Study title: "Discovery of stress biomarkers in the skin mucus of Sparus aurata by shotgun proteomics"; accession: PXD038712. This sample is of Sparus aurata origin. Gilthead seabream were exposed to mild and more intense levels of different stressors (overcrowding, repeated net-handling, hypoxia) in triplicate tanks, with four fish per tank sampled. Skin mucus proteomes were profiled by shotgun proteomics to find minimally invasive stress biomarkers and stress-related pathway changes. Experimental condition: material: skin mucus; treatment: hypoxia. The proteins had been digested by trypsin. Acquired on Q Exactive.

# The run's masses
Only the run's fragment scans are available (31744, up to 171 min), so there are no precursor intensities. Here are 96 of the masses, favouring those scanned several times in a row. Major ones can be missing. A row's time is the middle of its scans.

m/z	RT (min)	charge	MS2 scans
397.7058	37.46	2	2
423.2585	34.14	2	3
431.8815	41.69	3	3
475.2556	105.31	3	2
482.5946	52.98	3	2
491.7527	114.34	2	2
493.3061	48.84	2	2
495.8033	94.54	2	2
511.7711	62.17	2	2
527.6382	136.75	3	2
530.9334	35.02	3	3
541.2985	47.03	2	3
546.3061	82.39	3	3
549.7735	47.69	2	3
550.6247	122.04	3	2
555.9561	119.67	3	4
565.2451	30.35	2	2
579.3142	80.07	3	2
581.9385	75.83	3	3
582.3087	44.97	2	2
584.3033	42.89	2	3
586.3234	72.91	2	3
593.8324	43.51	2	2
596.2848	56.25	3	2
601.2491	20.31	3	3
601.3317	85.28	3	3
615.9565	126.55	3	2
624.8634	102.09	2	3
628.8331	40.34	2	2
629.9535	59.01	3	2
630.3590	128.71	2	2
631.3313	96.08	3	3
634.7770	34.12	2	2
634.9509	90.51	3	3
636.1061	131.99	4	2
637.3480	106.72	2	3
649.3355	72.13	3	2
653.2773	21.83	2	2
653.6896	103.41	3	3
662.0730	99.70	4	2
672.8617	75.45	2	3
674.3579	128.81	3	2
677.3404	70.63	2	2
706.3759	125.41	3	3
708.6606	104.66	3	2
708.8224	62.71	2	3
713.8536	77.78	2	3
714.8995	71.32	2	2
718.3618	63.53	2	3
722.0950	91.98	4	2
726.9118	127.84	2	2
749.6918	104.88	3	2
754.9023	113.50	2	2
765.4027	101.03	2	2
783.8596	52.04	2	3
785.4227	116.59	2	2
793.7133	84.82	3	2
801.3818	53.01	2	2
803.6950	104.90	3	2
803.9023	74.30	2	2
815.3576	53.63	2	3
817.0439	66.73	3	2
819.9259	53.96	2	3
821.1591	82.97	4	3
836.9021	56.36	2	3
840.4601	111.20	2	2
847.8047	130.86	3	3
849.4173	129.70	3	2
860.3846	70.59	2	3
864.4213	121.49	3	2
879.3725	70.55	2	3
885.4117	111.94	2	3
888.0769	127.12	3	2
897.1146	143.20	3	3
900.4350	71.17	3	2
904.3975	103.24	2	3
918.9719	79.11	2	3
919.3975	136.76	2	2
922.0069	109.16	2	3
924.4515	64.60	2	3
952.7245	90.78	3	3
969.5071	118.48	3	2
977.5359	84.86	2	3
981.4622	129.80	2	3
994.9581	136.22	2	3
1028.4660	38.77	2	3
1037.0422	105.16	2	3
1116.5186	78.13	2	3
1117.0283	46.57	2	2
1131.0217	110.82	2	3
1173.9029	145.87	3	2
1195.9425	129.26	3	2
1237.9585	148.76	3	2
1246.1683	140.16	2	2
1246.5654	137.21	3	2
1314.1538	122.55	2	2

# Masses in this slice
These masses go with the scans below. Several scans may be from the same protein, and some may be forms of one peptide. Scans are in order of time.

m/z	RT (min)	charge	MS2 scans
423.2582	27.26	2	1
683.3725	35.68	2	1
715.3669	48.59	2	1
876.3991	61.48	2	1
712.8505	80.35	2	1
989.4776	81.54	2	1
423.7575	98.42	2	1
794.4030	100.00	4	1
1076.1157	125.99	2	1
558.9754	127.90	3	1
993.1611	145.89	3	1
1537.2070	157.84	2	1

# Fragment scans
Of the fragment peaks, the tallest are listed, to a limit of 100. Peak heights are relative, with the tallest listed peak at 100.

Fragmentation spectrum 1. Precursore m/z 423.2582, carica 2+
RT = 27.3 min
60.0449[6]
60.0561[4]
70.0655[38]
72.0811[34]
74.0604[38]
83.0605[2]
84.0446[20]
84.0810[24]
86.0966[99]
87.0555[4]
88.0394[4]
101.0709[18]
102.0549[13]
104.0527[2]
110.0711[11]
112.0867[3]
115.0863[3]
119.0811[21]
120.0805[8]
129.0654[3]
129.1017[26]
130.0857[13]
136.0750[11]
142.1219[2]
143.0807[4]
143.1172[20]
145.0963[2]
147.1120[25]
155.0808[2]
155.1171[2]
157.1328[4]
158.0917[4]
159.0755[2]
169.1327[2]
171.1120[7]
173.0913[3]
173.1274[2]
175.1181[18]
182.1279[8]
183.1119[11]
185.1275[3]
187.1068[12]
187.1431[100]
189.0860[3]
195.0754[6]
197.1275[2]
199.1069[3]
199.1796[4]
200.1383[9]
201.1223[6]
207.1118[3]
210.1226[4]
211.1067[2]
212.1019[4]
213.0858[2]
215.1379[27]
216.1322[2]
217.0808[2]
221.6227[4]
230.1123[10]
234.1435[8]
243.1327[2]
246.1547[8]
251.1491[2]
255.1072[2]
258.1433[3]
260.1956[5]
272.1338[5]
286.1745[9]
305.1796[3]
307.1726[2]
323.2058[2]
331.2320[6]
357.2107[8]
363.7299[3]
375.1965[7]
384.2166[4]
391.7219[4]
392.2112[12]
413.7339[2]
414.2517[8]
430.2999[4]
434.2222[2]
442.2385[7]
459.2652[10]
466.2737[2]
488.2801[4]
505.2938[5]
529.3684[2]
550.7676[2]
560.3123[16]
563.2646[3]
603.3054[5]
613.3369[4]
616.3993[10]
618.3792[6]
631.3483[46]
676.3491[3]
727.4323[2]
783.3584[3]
Hits:
#1 TQSVVAIK [fairly confident]
Marked peaks: y1 = 147.1120; y2 = 260.1956; y3 = 331.2320; y4 = 430.2999; y5 = 529.3684; y6 = 616.3993; b2 = 230.1123; y1-H2O = 129.1017; y1-NH3 = 130.0857; y7-NH3 = 727.4323; y7-H2O++ = 363.7299; b2-H2O = 212.1019; b2-NH3 = 213.0858; a1 = 74.0604; precursor-H2O++ = 414.2517; SVV internal = 286.1745; SVVA internal = 357.2107; imm. S = 60.0449; imm. V = 72.0811; imm. Q-NH3 = 84.0446; imm. K-NH3 = 84.0810; imm. L/I = 86.0966; imm. Q = 101.0709
Looks chimeric with: AVRDPEDLEAR, 3+, precursor 424.22. Ions: b2 = 171.1120; y1 = 175.1181; y2 = 246.1547; y3 = 375.1965; b4 = 442.2385; y4 = 488.2801; y5 = 603.3054; b7 = 783.3584

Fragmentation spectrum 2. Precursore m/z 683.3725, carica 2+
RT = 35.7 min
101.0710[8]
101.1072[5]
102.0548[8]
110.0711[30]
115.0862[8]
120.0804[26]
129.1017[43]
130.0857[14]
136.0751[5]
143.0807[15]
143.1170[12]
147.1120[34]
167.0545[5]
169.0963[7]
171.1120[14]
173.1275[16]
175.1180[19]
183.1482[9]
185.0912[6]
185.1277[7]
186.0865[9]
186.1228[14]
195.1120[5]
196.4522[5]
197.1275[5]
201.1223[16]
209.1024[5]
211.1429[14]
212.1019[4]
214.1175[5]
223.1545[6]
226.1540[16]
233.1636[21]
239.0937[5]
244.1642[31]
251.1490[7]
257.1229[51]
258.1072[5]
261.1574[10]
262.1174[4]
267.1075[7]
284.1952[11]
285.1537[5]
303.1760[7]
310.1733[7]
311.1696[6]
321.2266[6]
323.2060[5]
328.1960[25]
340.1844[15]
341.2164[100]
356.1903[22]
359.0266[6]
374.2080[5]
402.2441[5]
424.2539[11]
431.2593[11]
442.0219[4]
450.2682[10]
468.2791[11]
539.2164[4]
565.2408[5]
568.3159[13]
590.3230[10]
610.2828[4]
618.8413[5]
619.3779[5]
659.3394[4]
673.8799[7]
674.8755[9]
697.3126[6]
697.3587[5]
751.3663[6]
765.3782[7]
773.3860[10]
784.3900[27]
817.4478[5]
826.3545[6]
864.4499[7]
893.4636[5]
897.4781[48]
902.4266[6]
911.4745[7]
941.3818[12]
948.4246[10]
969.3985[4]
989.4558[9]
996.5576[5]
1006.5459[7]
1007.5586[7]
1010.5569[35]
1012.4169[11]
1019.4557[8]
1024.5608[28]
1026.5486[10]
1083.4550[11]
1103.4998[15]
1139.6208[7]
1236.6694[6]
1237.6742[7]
Hits:
#1 AANVLLSEHGQVK [fairly confident]
Marked peaks: y1 = 147.1120; y4 = 431.2593; y5 = 568.3159; y6 = 697.3587; y7 = 784.3900; y8 = 897.4781; y9 = 1010.5569; b2 = 143.0807; b3 = 257.1229; b4 = 356.1903; y1-H2O = 129.1017; y1-NH3 = 130.0857; a2 = 115.0862; a4 = 328.1960; ANV internal = 285.1537; imm. Q = 101.0710; imm. K = 101.1072; imm. E = 102.0548; imm. H = 110.0711
Looks chimeric with: GILAADESTGSM[Oxidation]AK, 2+, precursor 683.83. Ions: b2 = 171.1120; b3 = 284.1952; y6 = 610.2828; y7 = 697.3126; y8 = 826.3545; y9 = 941.3818; y10 = 1012.4169; y11 = 1083.4550

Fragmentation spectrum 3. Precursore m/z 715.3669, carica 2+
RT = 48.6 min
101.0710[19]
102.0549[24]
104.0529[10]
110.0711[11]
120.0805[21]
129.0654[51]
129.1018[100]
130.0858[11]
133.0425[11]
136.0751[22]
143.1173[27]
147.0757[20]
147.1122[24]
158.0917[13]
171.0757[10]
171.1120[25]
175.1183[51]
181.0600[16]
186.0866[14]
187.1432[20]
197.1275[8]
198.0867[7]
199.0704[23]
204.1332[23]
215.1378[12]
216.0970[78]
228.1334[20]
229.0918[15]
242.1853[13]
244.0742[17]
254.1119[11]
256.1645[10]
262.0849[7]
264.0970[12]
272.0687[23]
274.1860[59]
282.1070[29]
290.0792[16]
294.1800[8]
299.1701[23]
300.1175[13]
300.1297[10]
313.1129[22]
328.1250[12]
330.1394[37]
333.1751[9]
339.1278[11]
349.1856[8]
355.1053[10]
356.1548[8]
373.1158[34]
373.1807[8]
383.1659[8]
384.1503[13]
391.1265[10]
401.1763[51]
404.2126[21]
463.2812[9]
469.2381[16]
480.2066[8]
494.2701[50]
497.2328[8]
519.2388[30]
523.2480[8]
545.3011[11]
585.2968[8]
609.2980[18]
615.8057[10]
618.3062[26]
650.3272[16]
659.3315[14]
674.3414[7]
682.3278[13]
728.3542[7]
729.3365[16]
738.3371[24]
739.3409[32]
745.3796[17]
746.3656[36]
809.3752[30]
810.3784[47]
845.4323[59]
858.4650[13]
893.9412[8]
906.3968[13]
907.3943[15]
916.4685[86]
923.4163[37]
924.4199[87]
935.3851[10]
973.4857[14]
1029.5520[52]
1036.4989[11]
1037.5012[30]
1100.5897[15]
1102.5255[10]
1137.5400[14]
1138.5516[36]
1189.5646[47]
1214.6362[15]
Hits:
#1 TNNALAVQVDAEGK [confident]
Marked peaks: y1 = 147.1122; y2 = 204.1332; y3 = 333.1751; y4 = 404.2126; y5 = 519.2388; y6 = 618.3062; y7 = 746.3656; y8 = 845.4323; y9 = 916.4685; y10 = 1029.5520; y11 = 1100.5897; y12 = 1214.6362; b2 = 216.0970; b3 = 330.1394; b4 = 401.1763; b6 = 585.2968; y1-H2O = 129.1018; y1-NH3 = 130.0858; y7-H2O = 728.3542; y7-NH3 = 729.3365; b2-H2O = 198.0867; b2-NH3 = 199.0704; b3-NH3 = 313.1129; b4-H2O = 383.1659; b4-NH3 = 384.1503; b5-NH3 = 497.2328; a4 = 373.1807; ALA internal = 256.1645; NAL internal = 299.1701; NNA internal = 300.1297; imm. Q = 101.0710; imm. E = 102.0549

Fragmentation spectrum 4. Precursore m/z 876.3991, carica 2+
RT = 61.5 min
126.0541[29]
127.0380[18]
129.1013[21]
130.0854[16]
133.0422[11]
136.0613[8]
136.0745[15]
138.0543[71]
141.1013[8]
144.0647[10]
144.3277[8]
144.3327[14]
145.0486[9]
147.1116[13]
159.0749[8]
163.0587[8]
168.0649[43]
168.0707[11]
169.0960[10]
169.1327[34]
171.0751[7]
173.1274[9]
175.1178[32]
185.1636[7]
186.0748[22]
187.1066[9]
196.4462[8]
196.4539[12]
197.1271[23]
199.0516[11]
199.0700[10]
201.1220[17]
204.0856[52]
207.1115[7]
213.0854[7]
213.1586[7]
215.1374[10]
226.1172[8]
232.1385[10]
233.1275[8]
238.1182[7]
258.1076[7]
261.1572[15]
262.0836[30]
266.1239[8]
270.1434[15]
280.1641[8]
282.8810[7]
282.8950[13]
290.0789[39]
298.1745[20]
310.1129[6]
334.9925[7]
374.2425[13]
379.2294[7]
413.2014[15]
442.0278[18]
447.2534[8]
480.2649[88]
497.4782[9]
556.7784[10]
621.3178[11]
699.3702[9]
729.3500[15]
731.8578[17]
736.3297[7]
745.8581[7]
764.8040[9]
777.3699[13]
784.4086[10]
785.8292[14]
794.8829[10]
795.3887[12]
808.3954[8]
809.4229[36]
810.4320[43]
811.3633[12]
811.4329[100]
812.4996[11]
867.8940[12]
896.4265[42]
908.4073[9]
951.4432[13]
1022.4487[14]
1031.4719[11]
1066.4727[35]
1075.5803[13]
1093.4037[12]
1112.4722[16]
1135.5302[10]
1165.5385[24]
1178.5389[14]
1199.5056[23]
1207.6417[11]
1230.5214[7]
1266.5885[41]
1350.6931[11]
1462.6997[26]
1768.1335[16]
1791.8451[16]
Hits:
#1 C[Carbamidomethyl]EPVTVDGSWSSAQTK [confident]
Marked peaks: y1 = 147.1116; y4 = 447.2534; y6 = 621.3178; y9 = 951.4432; y10 = 1066.4727; y11 = 1165.5385; y12 = 1266.5885; y14 = 1462.6997; y14++ = 731.8578; b2 = 290.0789; y1-H2O = 129.1013; y1-NH3 = 130.0854; a1 = 133.0422; a2 = 262.0836

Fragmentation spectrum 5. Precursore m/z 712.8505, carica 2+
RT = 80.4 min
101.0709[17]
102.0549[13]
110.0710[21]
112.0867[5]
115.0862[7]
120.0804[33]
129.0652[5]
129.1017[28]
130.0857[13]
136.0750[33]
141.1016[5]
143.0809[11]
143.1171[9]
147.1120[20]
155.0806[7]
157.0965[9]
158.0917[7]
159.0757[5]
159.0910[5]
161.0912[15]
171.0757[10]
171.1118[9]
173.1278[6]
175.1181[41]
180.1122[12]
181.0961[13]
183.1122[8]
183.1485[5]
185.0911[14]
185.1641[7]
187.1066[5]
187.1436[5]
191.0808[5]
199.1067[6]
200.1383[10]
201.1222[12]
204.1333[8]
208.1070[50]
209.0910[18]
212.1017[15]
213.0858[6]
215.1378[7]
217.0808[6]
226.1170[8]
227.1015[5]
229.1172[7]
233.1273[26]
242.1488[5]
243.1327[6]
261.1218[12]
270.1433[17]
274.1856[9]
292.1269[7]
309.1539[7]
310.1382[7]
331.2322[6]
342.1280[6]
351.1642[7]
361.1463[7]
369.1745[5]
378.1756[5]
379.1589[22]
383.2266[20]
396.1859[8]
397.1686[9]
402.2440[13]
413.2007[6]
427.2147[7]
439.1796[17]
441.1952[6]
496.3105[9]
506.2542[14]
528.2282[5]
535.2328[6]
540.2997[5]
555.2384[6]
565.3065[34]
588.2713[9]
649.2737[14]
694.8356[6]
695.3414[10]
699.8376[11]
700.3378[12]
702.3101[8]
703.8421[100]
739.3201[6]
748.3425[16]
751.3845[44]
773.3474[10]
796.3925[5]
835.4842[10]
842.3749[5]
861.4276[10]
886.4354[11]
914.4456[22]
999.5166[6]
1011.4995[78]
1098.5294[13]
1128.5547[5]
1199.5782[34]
Hits:
#1 QPTSPYWYQVR [confident]
Marked peaks: y1 = 175.1181; y2 = 274.1856; y3 = 402.2440; y4 = 565.3065; y5 = 751.3845; y6 = 914.4456; y7 = 1011.4995; y7++ = 506.2542; y8 = 1098.5294; y9 = 1199.5782; b2 = 226.1170; y1-NH3 = 158.0917; b2-H2O = 208.1070; b2-NH3 = 209.0910; b3-H2O = 309.1539; b3-NH3 = 310.1382; b4-H2O = 396.1859; b4-NH3 = 397.1686; b7-H2O = 842.3749; a1 = 101.0709; precursor-H2O++ = 703.8421; SP-CO internal = 157.0965; PT-CO internal = 171.1118; PT-H2O internal = 181.0961; SP internal = 185.0911; PT internal = 199.1067; PY-CO internal = 233.1273; PY internal = 261.1218; YQ internal = 292.1269; imm. R-NH3 = 112.0867; imm. Y = 136.0750; imm. W = 159.0910
Looks chimeric with: IDDPNPSPPEDVIVNSEDGK, 3+, precursor 713.00. Ions: y1 = 147.1120; y2 = 204.1333; b2 = 229.1172; b4 = 441.1952; y5 = 535.2328; b5 = 555.2384; y6 = 649.2737; b7 = 739.3201; y7 = 748.3425; y8 = 861.4276

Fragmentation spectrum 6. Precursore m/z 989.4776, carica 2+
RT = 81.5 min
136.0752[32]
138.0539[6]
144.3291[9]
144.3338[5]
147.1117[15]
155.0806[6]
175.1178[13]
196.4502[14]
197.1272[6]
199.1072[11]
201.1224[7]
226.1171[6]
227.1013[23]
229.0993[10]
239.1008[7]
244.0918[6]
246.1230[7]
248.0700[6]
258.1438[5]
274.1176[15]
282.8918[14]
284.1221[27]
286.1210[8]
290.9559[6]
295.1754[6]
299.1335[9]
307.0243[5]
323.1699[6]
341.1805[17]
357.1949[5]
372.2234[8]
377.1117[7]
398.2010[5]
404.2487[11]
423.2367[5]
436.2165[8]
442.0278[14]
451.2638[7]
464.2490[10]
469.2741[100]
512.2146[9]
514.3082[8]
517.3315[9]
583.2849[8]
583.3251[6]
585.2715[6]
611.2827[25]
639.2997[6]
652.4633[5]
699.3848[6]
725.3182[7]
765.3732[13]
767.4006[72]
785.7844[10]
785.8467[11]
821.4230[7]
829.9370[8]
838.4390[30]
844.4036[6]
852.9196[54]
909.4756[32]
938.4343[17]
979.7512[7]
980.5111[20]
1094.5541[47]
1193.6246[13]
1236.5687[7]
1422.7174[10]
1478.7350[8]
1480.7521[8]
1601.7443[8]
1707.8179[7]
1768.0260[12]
Hits:
#1 SWPEGPMVNAAAPSNPPQK [confident]
Marked peaks: y1 = 147.1117; y3 = 372.2234; y4 = 469.2741; y7 = 767.4006; y8 = 838.4390; y9 = 909.4756; y10 = 980.5111; y11 = 1094.5541; y12 = 1193.6246; y15 = 1478.7350; y17++ = 852.9196; b2 = 274.1176; y2-NH3 = 258.1438; y4-H2O = 451.2638; y17-NH3++ = 844.4036; a2 = 246.1230; GP internal = 155.0806; PE-CO internal = 199.1072; PQ internal = 226.1171; PE internal = 227.1013; PM internal = 229.0993; PEG internal = 284.1221; GPM internal = 286.1210; PSN internal = 299.1335; PPQ internal = 323.1699; PEGPM internal = 512.2146; PEGPMV internal = 611.2827

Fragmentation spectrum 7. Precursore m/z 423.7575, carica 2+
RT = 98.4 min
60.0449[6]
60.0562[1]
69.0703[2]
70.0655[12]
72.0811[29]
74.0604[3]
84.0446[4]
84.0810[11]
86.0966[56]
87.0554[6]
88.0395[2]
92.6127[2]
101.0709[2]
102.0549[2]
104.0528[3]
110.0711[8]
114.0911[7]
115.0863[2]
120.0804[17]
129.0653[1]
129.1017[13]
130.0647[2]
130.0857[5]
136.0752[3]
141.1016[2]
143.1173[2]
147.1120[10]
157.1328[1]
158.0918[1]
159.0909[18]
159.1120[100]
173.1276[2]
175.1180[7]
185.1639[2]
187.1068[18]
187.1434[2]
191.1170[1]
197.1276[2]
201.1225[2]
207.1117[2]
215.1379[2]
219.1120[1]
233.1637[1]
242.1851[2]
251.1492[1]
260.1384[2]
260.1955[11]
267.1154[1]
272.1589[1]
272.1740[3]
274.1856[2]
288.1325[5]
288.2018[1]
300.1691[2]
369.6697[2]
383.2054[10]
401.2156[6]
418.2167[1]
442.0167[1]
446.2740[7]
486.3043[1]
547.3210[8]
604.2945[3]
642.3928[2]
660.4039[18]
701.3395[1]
Hits:
#1 SVLTWLK [confident]
Marked peaks: y1 = 147.1120; y2 = 260.1955; y3 = 446.2740; y4 = 547.3210; y5 = 660.4039; b2 = 187.1068; y1-H2O = 129.1017; y1-NH3 = 130.0857; y2-H2O = 242.1851; y5-H2O = 642.3928; a1 = 60.0449; a2 = 159.1120; LT-CO internal = 187.1434; LT-H2O internal = 197.1276; LT internal = 215.1379; TW-CO internal = 260.1384; WL-CO internal = 272.1740; TW internal = 288.1325; WL internal = 300.1691; LTW-H2O internal = 383.2054; LTW internal = 401.2156; imm. V = 72.0811; imm. T = 74.0604; imm. K-NH3 = 84.0810; imm. L/I = 86.0966; imm. W = 159.0909

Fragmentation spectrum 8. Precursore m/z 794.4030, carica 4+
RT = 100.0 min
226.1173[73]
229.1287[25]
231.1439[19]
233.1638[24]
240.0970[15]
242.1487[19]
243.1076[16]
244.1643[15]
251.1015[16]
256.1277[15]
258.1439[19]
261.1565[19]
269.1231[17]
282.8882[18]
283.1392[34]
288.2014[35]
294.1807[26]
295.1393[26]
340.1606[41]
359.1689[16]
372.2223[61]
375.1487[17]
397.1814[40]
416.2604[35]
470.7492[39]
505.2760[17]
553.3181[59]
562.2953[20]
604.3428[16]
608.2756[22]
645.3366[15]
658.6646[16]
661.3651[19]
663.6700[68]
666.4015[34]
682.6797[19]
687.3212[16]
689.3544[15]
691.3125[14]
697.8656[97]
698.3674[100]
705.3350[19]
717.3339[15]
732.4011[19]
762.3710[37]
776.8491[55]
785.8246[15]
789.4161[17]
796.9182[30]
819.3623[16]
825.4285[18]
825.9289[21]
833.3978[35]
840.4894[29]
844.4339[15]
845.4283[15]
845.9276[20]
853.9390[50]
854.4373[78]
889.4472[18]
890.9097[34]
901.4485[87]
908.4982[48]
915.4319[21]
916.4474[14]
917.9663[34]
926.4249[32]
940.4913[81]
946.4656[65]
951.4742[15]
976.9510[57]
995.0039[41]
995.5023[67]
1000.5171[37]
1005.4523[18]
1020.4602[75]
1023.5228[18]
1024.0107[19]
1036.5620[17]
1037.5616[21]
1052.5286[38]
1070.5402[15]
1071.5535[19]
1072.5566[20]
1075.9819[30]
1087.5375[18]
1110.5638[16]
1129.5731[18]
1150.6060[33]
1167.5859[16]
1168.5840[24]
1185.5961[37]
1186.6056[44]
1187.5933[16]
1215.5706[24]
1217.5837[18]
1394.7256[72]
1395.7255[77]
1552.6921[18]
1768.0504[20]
Hits:
#1 GGPQGPGGPPVVAGGPGGAGGPTPFNQNQLHQLR via the M+1 peak [confident]
Marked peaks: y2 = 288.2014; y3 = 416.2604; y4 = 553.3181; y5 = 666.4015; y7 = 908.4982; y8 = 1036.5620; y9 = 1150.6060; y11 = 1394.7256; y11++ = 697.8656; y13++ = 796.9182; y14++ = 825.4285; y15++ = 853.9390; y16++ = 889.4472; y17++ = 917.9663; y18++ = 946.4656; y19++ = 995.0039; y19+++ = 663.6700; y20++ = 1023.5228; y20+++ = 682.6797; y22++ = 1087.5375; y24++ = 1186.6056; b4 = 340.1606; b5 = 397.1814; b8 = 608.2756; b9 = 705.3350; b11 = 901.4485; b12 = 1000.5171; b13 = 1071.5535; b15 = 1185.5961; y11-NH3++ = 689.3544; y15-NH3++ = 845.4283; b9-H2O = 687.3212; b14-H2O = 1110.5638; b15-H2O = 1167.5859; PQ internal = 226.1173; QL internal = 242.1487; NQ internal = 243.1076; GPT internal = 256.1277; GPGG internal = 269.1231; GPQ internal = 283.1392; PPV internal = 294.1807; PFN internal = 359.1689; PGGPPV internal = 505.2760; y11++ isotope = 698.3674; y14++ isotope = 825.9289; y15-NH3++ isotope = 845.9276; y15++ isotope = 854.4373; y19++ isotope = 995.5023; y8 isotope = 1037.5616; b13 isotope = 1072.5566; b15-H2O isotope = 1168.5840; y11 isotope = 1395.7255

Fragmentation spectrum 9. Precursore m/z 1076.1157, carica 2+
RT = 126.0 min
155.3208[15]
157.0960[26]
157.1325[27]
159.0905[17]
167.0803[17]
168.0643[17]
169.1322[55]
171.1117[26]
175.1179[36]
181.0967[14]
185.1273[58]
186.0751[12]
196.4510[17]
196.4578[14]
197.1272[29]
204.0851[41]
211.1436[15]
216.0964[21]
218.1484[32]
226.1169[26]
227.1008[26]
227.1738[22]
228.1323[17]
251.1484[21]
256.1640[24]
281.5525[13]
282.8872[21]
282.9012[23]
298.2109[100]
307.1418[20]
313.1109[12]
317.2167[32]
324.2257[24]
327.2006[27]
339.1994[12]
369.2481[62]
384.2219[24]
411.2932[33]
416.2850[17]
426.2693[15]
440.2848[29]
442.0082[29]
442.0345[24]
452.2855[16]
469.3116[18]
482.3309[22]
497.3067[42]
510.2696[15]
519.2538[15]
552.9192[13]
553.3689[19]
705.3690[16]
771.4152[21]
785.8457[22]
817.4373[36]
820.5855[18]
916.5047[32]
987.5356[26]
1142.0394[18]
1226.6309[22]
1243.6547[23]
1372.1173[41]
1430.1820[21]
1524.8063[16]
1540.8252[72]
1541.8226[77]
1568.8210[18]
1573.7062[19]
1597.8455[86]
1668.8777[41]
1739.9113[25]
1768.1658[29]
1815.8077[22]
Hits:
#1 AILLAAGPSLQQAVNSEAVVAK via the M+1 peak [confident]
Marked peaks: y2 = 218.1484; y3 = 317.2167; y4 = 416.2850; y8 = 817.4373; y9 = 916.5047; y10 = 987.5356; y12 = 1243.6547; y15 = 1540.8252; y16 = 1597.8455; y17 = 1668.8777; y18 = 1739.9113; b2 = 185.1273; b3 = 298.2109; b4 = 411.2932; b5 = 482.3309; b6 = 553.3689; y12-NH3 = 1226.6309; a2 = 157.1325; AGP internal = 226.1169; LAA internal = 256.1640; LLAA internal = 369.2481; y15 isotope = 1541.8226

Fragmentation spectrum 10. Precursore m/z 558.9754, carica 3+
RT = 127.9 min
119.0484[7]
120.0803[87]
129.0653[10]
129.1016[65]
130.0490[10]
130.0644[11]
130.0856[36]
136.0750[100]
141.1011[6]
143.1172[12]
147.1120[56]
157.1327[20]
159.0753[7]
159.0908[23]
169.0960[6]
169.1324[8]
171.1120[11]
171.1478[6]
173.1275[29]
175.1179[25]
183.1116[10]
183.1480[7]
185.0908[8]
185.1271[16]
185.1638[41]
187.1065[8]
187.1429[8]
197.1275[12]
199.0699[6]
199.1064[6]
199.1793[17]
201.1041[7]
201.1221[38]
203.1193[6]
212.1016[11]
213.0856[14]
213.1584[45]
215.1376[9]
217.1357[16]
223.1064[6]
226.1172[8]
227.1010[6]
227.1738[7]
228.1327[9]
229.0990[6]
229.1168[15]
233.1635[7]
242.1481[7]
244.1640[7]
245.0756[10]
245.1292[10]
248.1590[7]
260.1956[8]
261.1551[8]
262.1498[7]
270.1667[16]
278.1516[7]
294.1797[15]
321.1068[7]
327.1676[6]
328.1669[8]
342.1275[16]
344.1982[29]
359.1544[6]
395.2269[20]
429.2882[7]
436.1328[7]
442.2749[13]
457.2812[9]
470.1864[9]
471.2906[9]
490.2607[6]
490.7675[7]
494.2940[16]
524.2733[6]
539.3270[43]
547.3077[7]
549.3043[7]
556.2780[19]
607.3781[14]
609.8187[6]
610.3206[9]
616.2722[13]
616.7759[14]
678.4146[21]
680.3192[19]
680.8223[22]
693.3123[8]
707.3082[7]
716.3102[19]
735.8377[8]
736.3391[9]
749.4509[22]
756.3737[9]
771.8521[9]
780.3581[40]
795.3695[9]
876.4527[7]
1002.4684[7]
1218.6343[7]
Hits:
#1 IVMIPDEQAAIVTFK [confident]
Marked peaks: y1 = 147.1120; y2 = 294.1797; y3 = 395.2269; y4 = 494.2940; y5 = 607.3781; y6 = 678.4146; y7 = 749.4509; y11 = 1218.6343; y11++ = 609.8187; b2 = 213.1584; b3 = 344.1982; b4 = 457.2812; y1-H2O = 129.1016; y1-NH3 = 130.0856; a2 = 185.1638; a4 = 429.2882; PDE internal = 342.1275; PDEQ internal = 470.1864; imm. F = 120.0803; y11++ isotope = 610.3206

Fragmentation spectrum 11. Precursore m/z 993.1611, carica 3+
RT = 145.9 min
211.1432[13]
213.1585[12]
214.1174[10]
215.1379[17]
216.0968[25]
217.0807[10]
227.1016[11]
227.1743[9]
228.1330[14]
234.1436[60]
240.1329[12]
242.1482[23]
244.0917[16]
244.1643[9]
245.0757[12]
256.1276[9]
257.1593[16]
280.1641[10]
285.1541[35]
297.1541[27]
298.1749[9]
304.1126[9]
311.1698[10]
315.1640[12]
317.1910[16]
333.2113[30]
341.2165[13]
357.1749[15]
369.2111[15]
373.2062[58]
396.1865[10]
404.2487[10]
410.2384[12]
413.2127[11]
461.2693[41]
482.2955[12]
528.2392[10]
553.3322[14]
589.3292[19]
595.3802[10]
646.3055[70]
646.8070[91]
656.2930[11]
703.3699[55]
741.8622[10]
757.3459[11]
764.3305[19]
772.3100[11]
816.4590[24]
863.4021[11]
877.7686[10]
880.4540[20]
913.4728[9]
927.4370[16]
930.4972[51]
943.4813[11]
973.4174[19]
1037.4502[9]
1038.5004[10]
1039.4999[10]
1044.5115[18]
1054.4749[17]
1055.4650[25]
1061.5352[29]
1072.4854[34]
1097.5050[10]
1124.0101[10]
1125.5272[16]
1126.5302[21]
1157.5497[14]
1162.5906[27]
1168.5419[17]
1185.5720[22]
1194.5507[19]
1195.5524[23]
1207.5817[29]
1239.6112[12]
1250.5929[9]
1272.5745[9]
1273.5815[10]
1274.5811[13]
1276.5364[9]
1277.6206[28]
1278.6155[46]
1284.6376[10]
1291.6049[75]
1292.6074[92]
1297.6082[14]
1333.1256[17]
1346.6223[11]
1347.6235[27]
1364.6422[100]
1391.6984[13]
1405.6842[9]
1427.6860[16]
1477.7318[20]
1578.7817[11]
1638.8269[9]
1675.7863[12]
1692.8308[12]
Hits:
#1 GNIQDQTTDVIVNTISDTMNLNQGAVSK via the M+1 peak [confident]
Marked peaks: y2 = 234.1436; y3 = 333.2113; y4 = 404.2487; y5 = 461.2693; y6 = 589.3292; y7 = 703.3699; y8 = 816.4590; y9 = 930.4972; y10 = 1061.5352; y11 = 1162.5906; y12 = 1277.6206; y13 = 1364.6422; y14 = 1477.7318; y15 = 1578.7817; y16 = 1692.8308; b3 = 285.1541; b4 = 413.2127; b5 = 528.2392; b6 = 656.2930; b7 = 757.3459; b9 = 973.4174; b10 = 1072.4854; b11 = 1185.5720; b12 = 1284.6376; y9-NH3 = 913.4728; y10-NH3 = 1044.5115; y13-H2O = 1346.6223; y13-NH3 = 1347.6235; y16-NH3 = 1675.7863; b4-NH3 = 396.1865; b10-H2O = 1054.4749; b10-NH3 = 1055.4650; b11-NH3 = 1168.5419; a3 = 257.1593; VI internal = 213.1585; VN internal = 214.1174; TI internal = 215.1379; NT internal = 216.0968; TD internal = 217.0807; NI internal = 228.1330; IQ internal = 242.1482; QD internal = 244.0917; VNT-H2O internal = 297.1541; SDT internal = 304.1126; VNT internal = 315.1640; IQD internal = 357.1749; y12 isotope = 1278.6155

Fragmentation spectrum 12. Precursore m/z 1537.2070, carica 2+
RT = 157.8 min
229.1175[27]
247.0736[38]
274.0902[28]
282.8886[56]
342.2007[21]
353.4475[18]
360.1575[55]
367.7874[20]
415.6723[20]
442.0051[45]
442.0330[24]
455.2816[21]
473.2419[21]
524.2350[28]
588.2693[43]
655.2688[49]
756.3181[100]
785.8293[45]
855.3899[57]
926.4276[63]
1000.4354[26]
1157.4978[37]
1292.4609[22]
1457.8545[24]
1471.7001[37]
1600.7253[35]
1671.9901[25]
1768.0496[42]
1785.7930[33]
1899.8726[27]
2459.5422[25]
Hits:
#1 MDLIDLEDETIDAEVMNSLAVTMDDFK [fairly confident]
Marked peaks: y4 = 524.2350; y5 = 655.2688; y6 = 756.3181; y7 = 855.3899; y8 = 926.4276; y16 = 1785.7930; b2 = 247.0736; b3 = 360.1575; b4 = 473.2419; b5 = 588.2693; b10-H2O = 1157.4978; DL internal = 229.1175; DLI internal = 342.2007

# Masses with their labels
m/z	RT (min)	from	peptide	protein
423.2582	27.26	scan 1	TQSVVAIK	stk26
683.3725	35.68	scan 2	AANVLLSEHGQVK	stk26
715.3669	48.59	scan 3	TNNALAVQVDAEGK	SNW1
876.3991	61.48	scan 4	C[Carbamidomethyl]EPVTVDGSWSSAQTK	Poly [ADP-ribose] polymerase (A0A671UDR1)
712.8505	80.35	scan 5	QPTSPYWYQVR	RBM19
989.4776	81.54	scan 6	SWPEGPMVNAAAPSNPPQK	SMARCA4
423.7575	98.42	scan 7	SVLTWLK	Poly [ADP-ribose] polymerase (A0A671UDR1)
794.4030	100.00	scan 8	GGPQGPGGPPVVAGGPGGAGGPTPFNQNQLHQLR via the M+1 peak	SMARCA4
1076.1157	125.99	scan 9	AILLAAGPSLQQAVNSEAVVAK via the M+1 peak	Poly [ADP-ribose] polymerase (A0A671UDR1)
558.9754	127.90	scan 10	IVMIPDEQAAIVTFK	Poly [ADP-ribose] polymerase (A0A671UDR1)
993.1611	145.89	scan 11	GNIQDQTTDVIVNTISDTMNLNQGAVSK via the M+1 peak	Poly [ADP-ribose] polymerase (A0A671UDR1)
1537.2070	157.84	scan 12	MDLIDLEDETIDAEVMNSLAVTMDDFK	VCP

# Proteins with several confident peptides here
- Scans 1 and 2: 2 peptides of non-specific serine/threonine protein kinase (stk26, A0A671TNA9). These scans cover residues 83-90 and 184-196 of its 458 residues.
- Scans 4, 7, 9, 10 and 11: 5 peptides of Poly [ADP-ribose] polymerase (LOC115581324, A0A671UDR1). These scans cover residues 6-21, 233-247, 1046-1095 and 1437-1443 of its 1853 residues.
- Scans 6 and 8: 2 peptides of SWI/SNF related BAF chromatin remodeling complex subunit ATPase 4a (SMARCA4, A0A671YKX8). These scans cover residues 173-206 and 301-319 of its 1643 residues.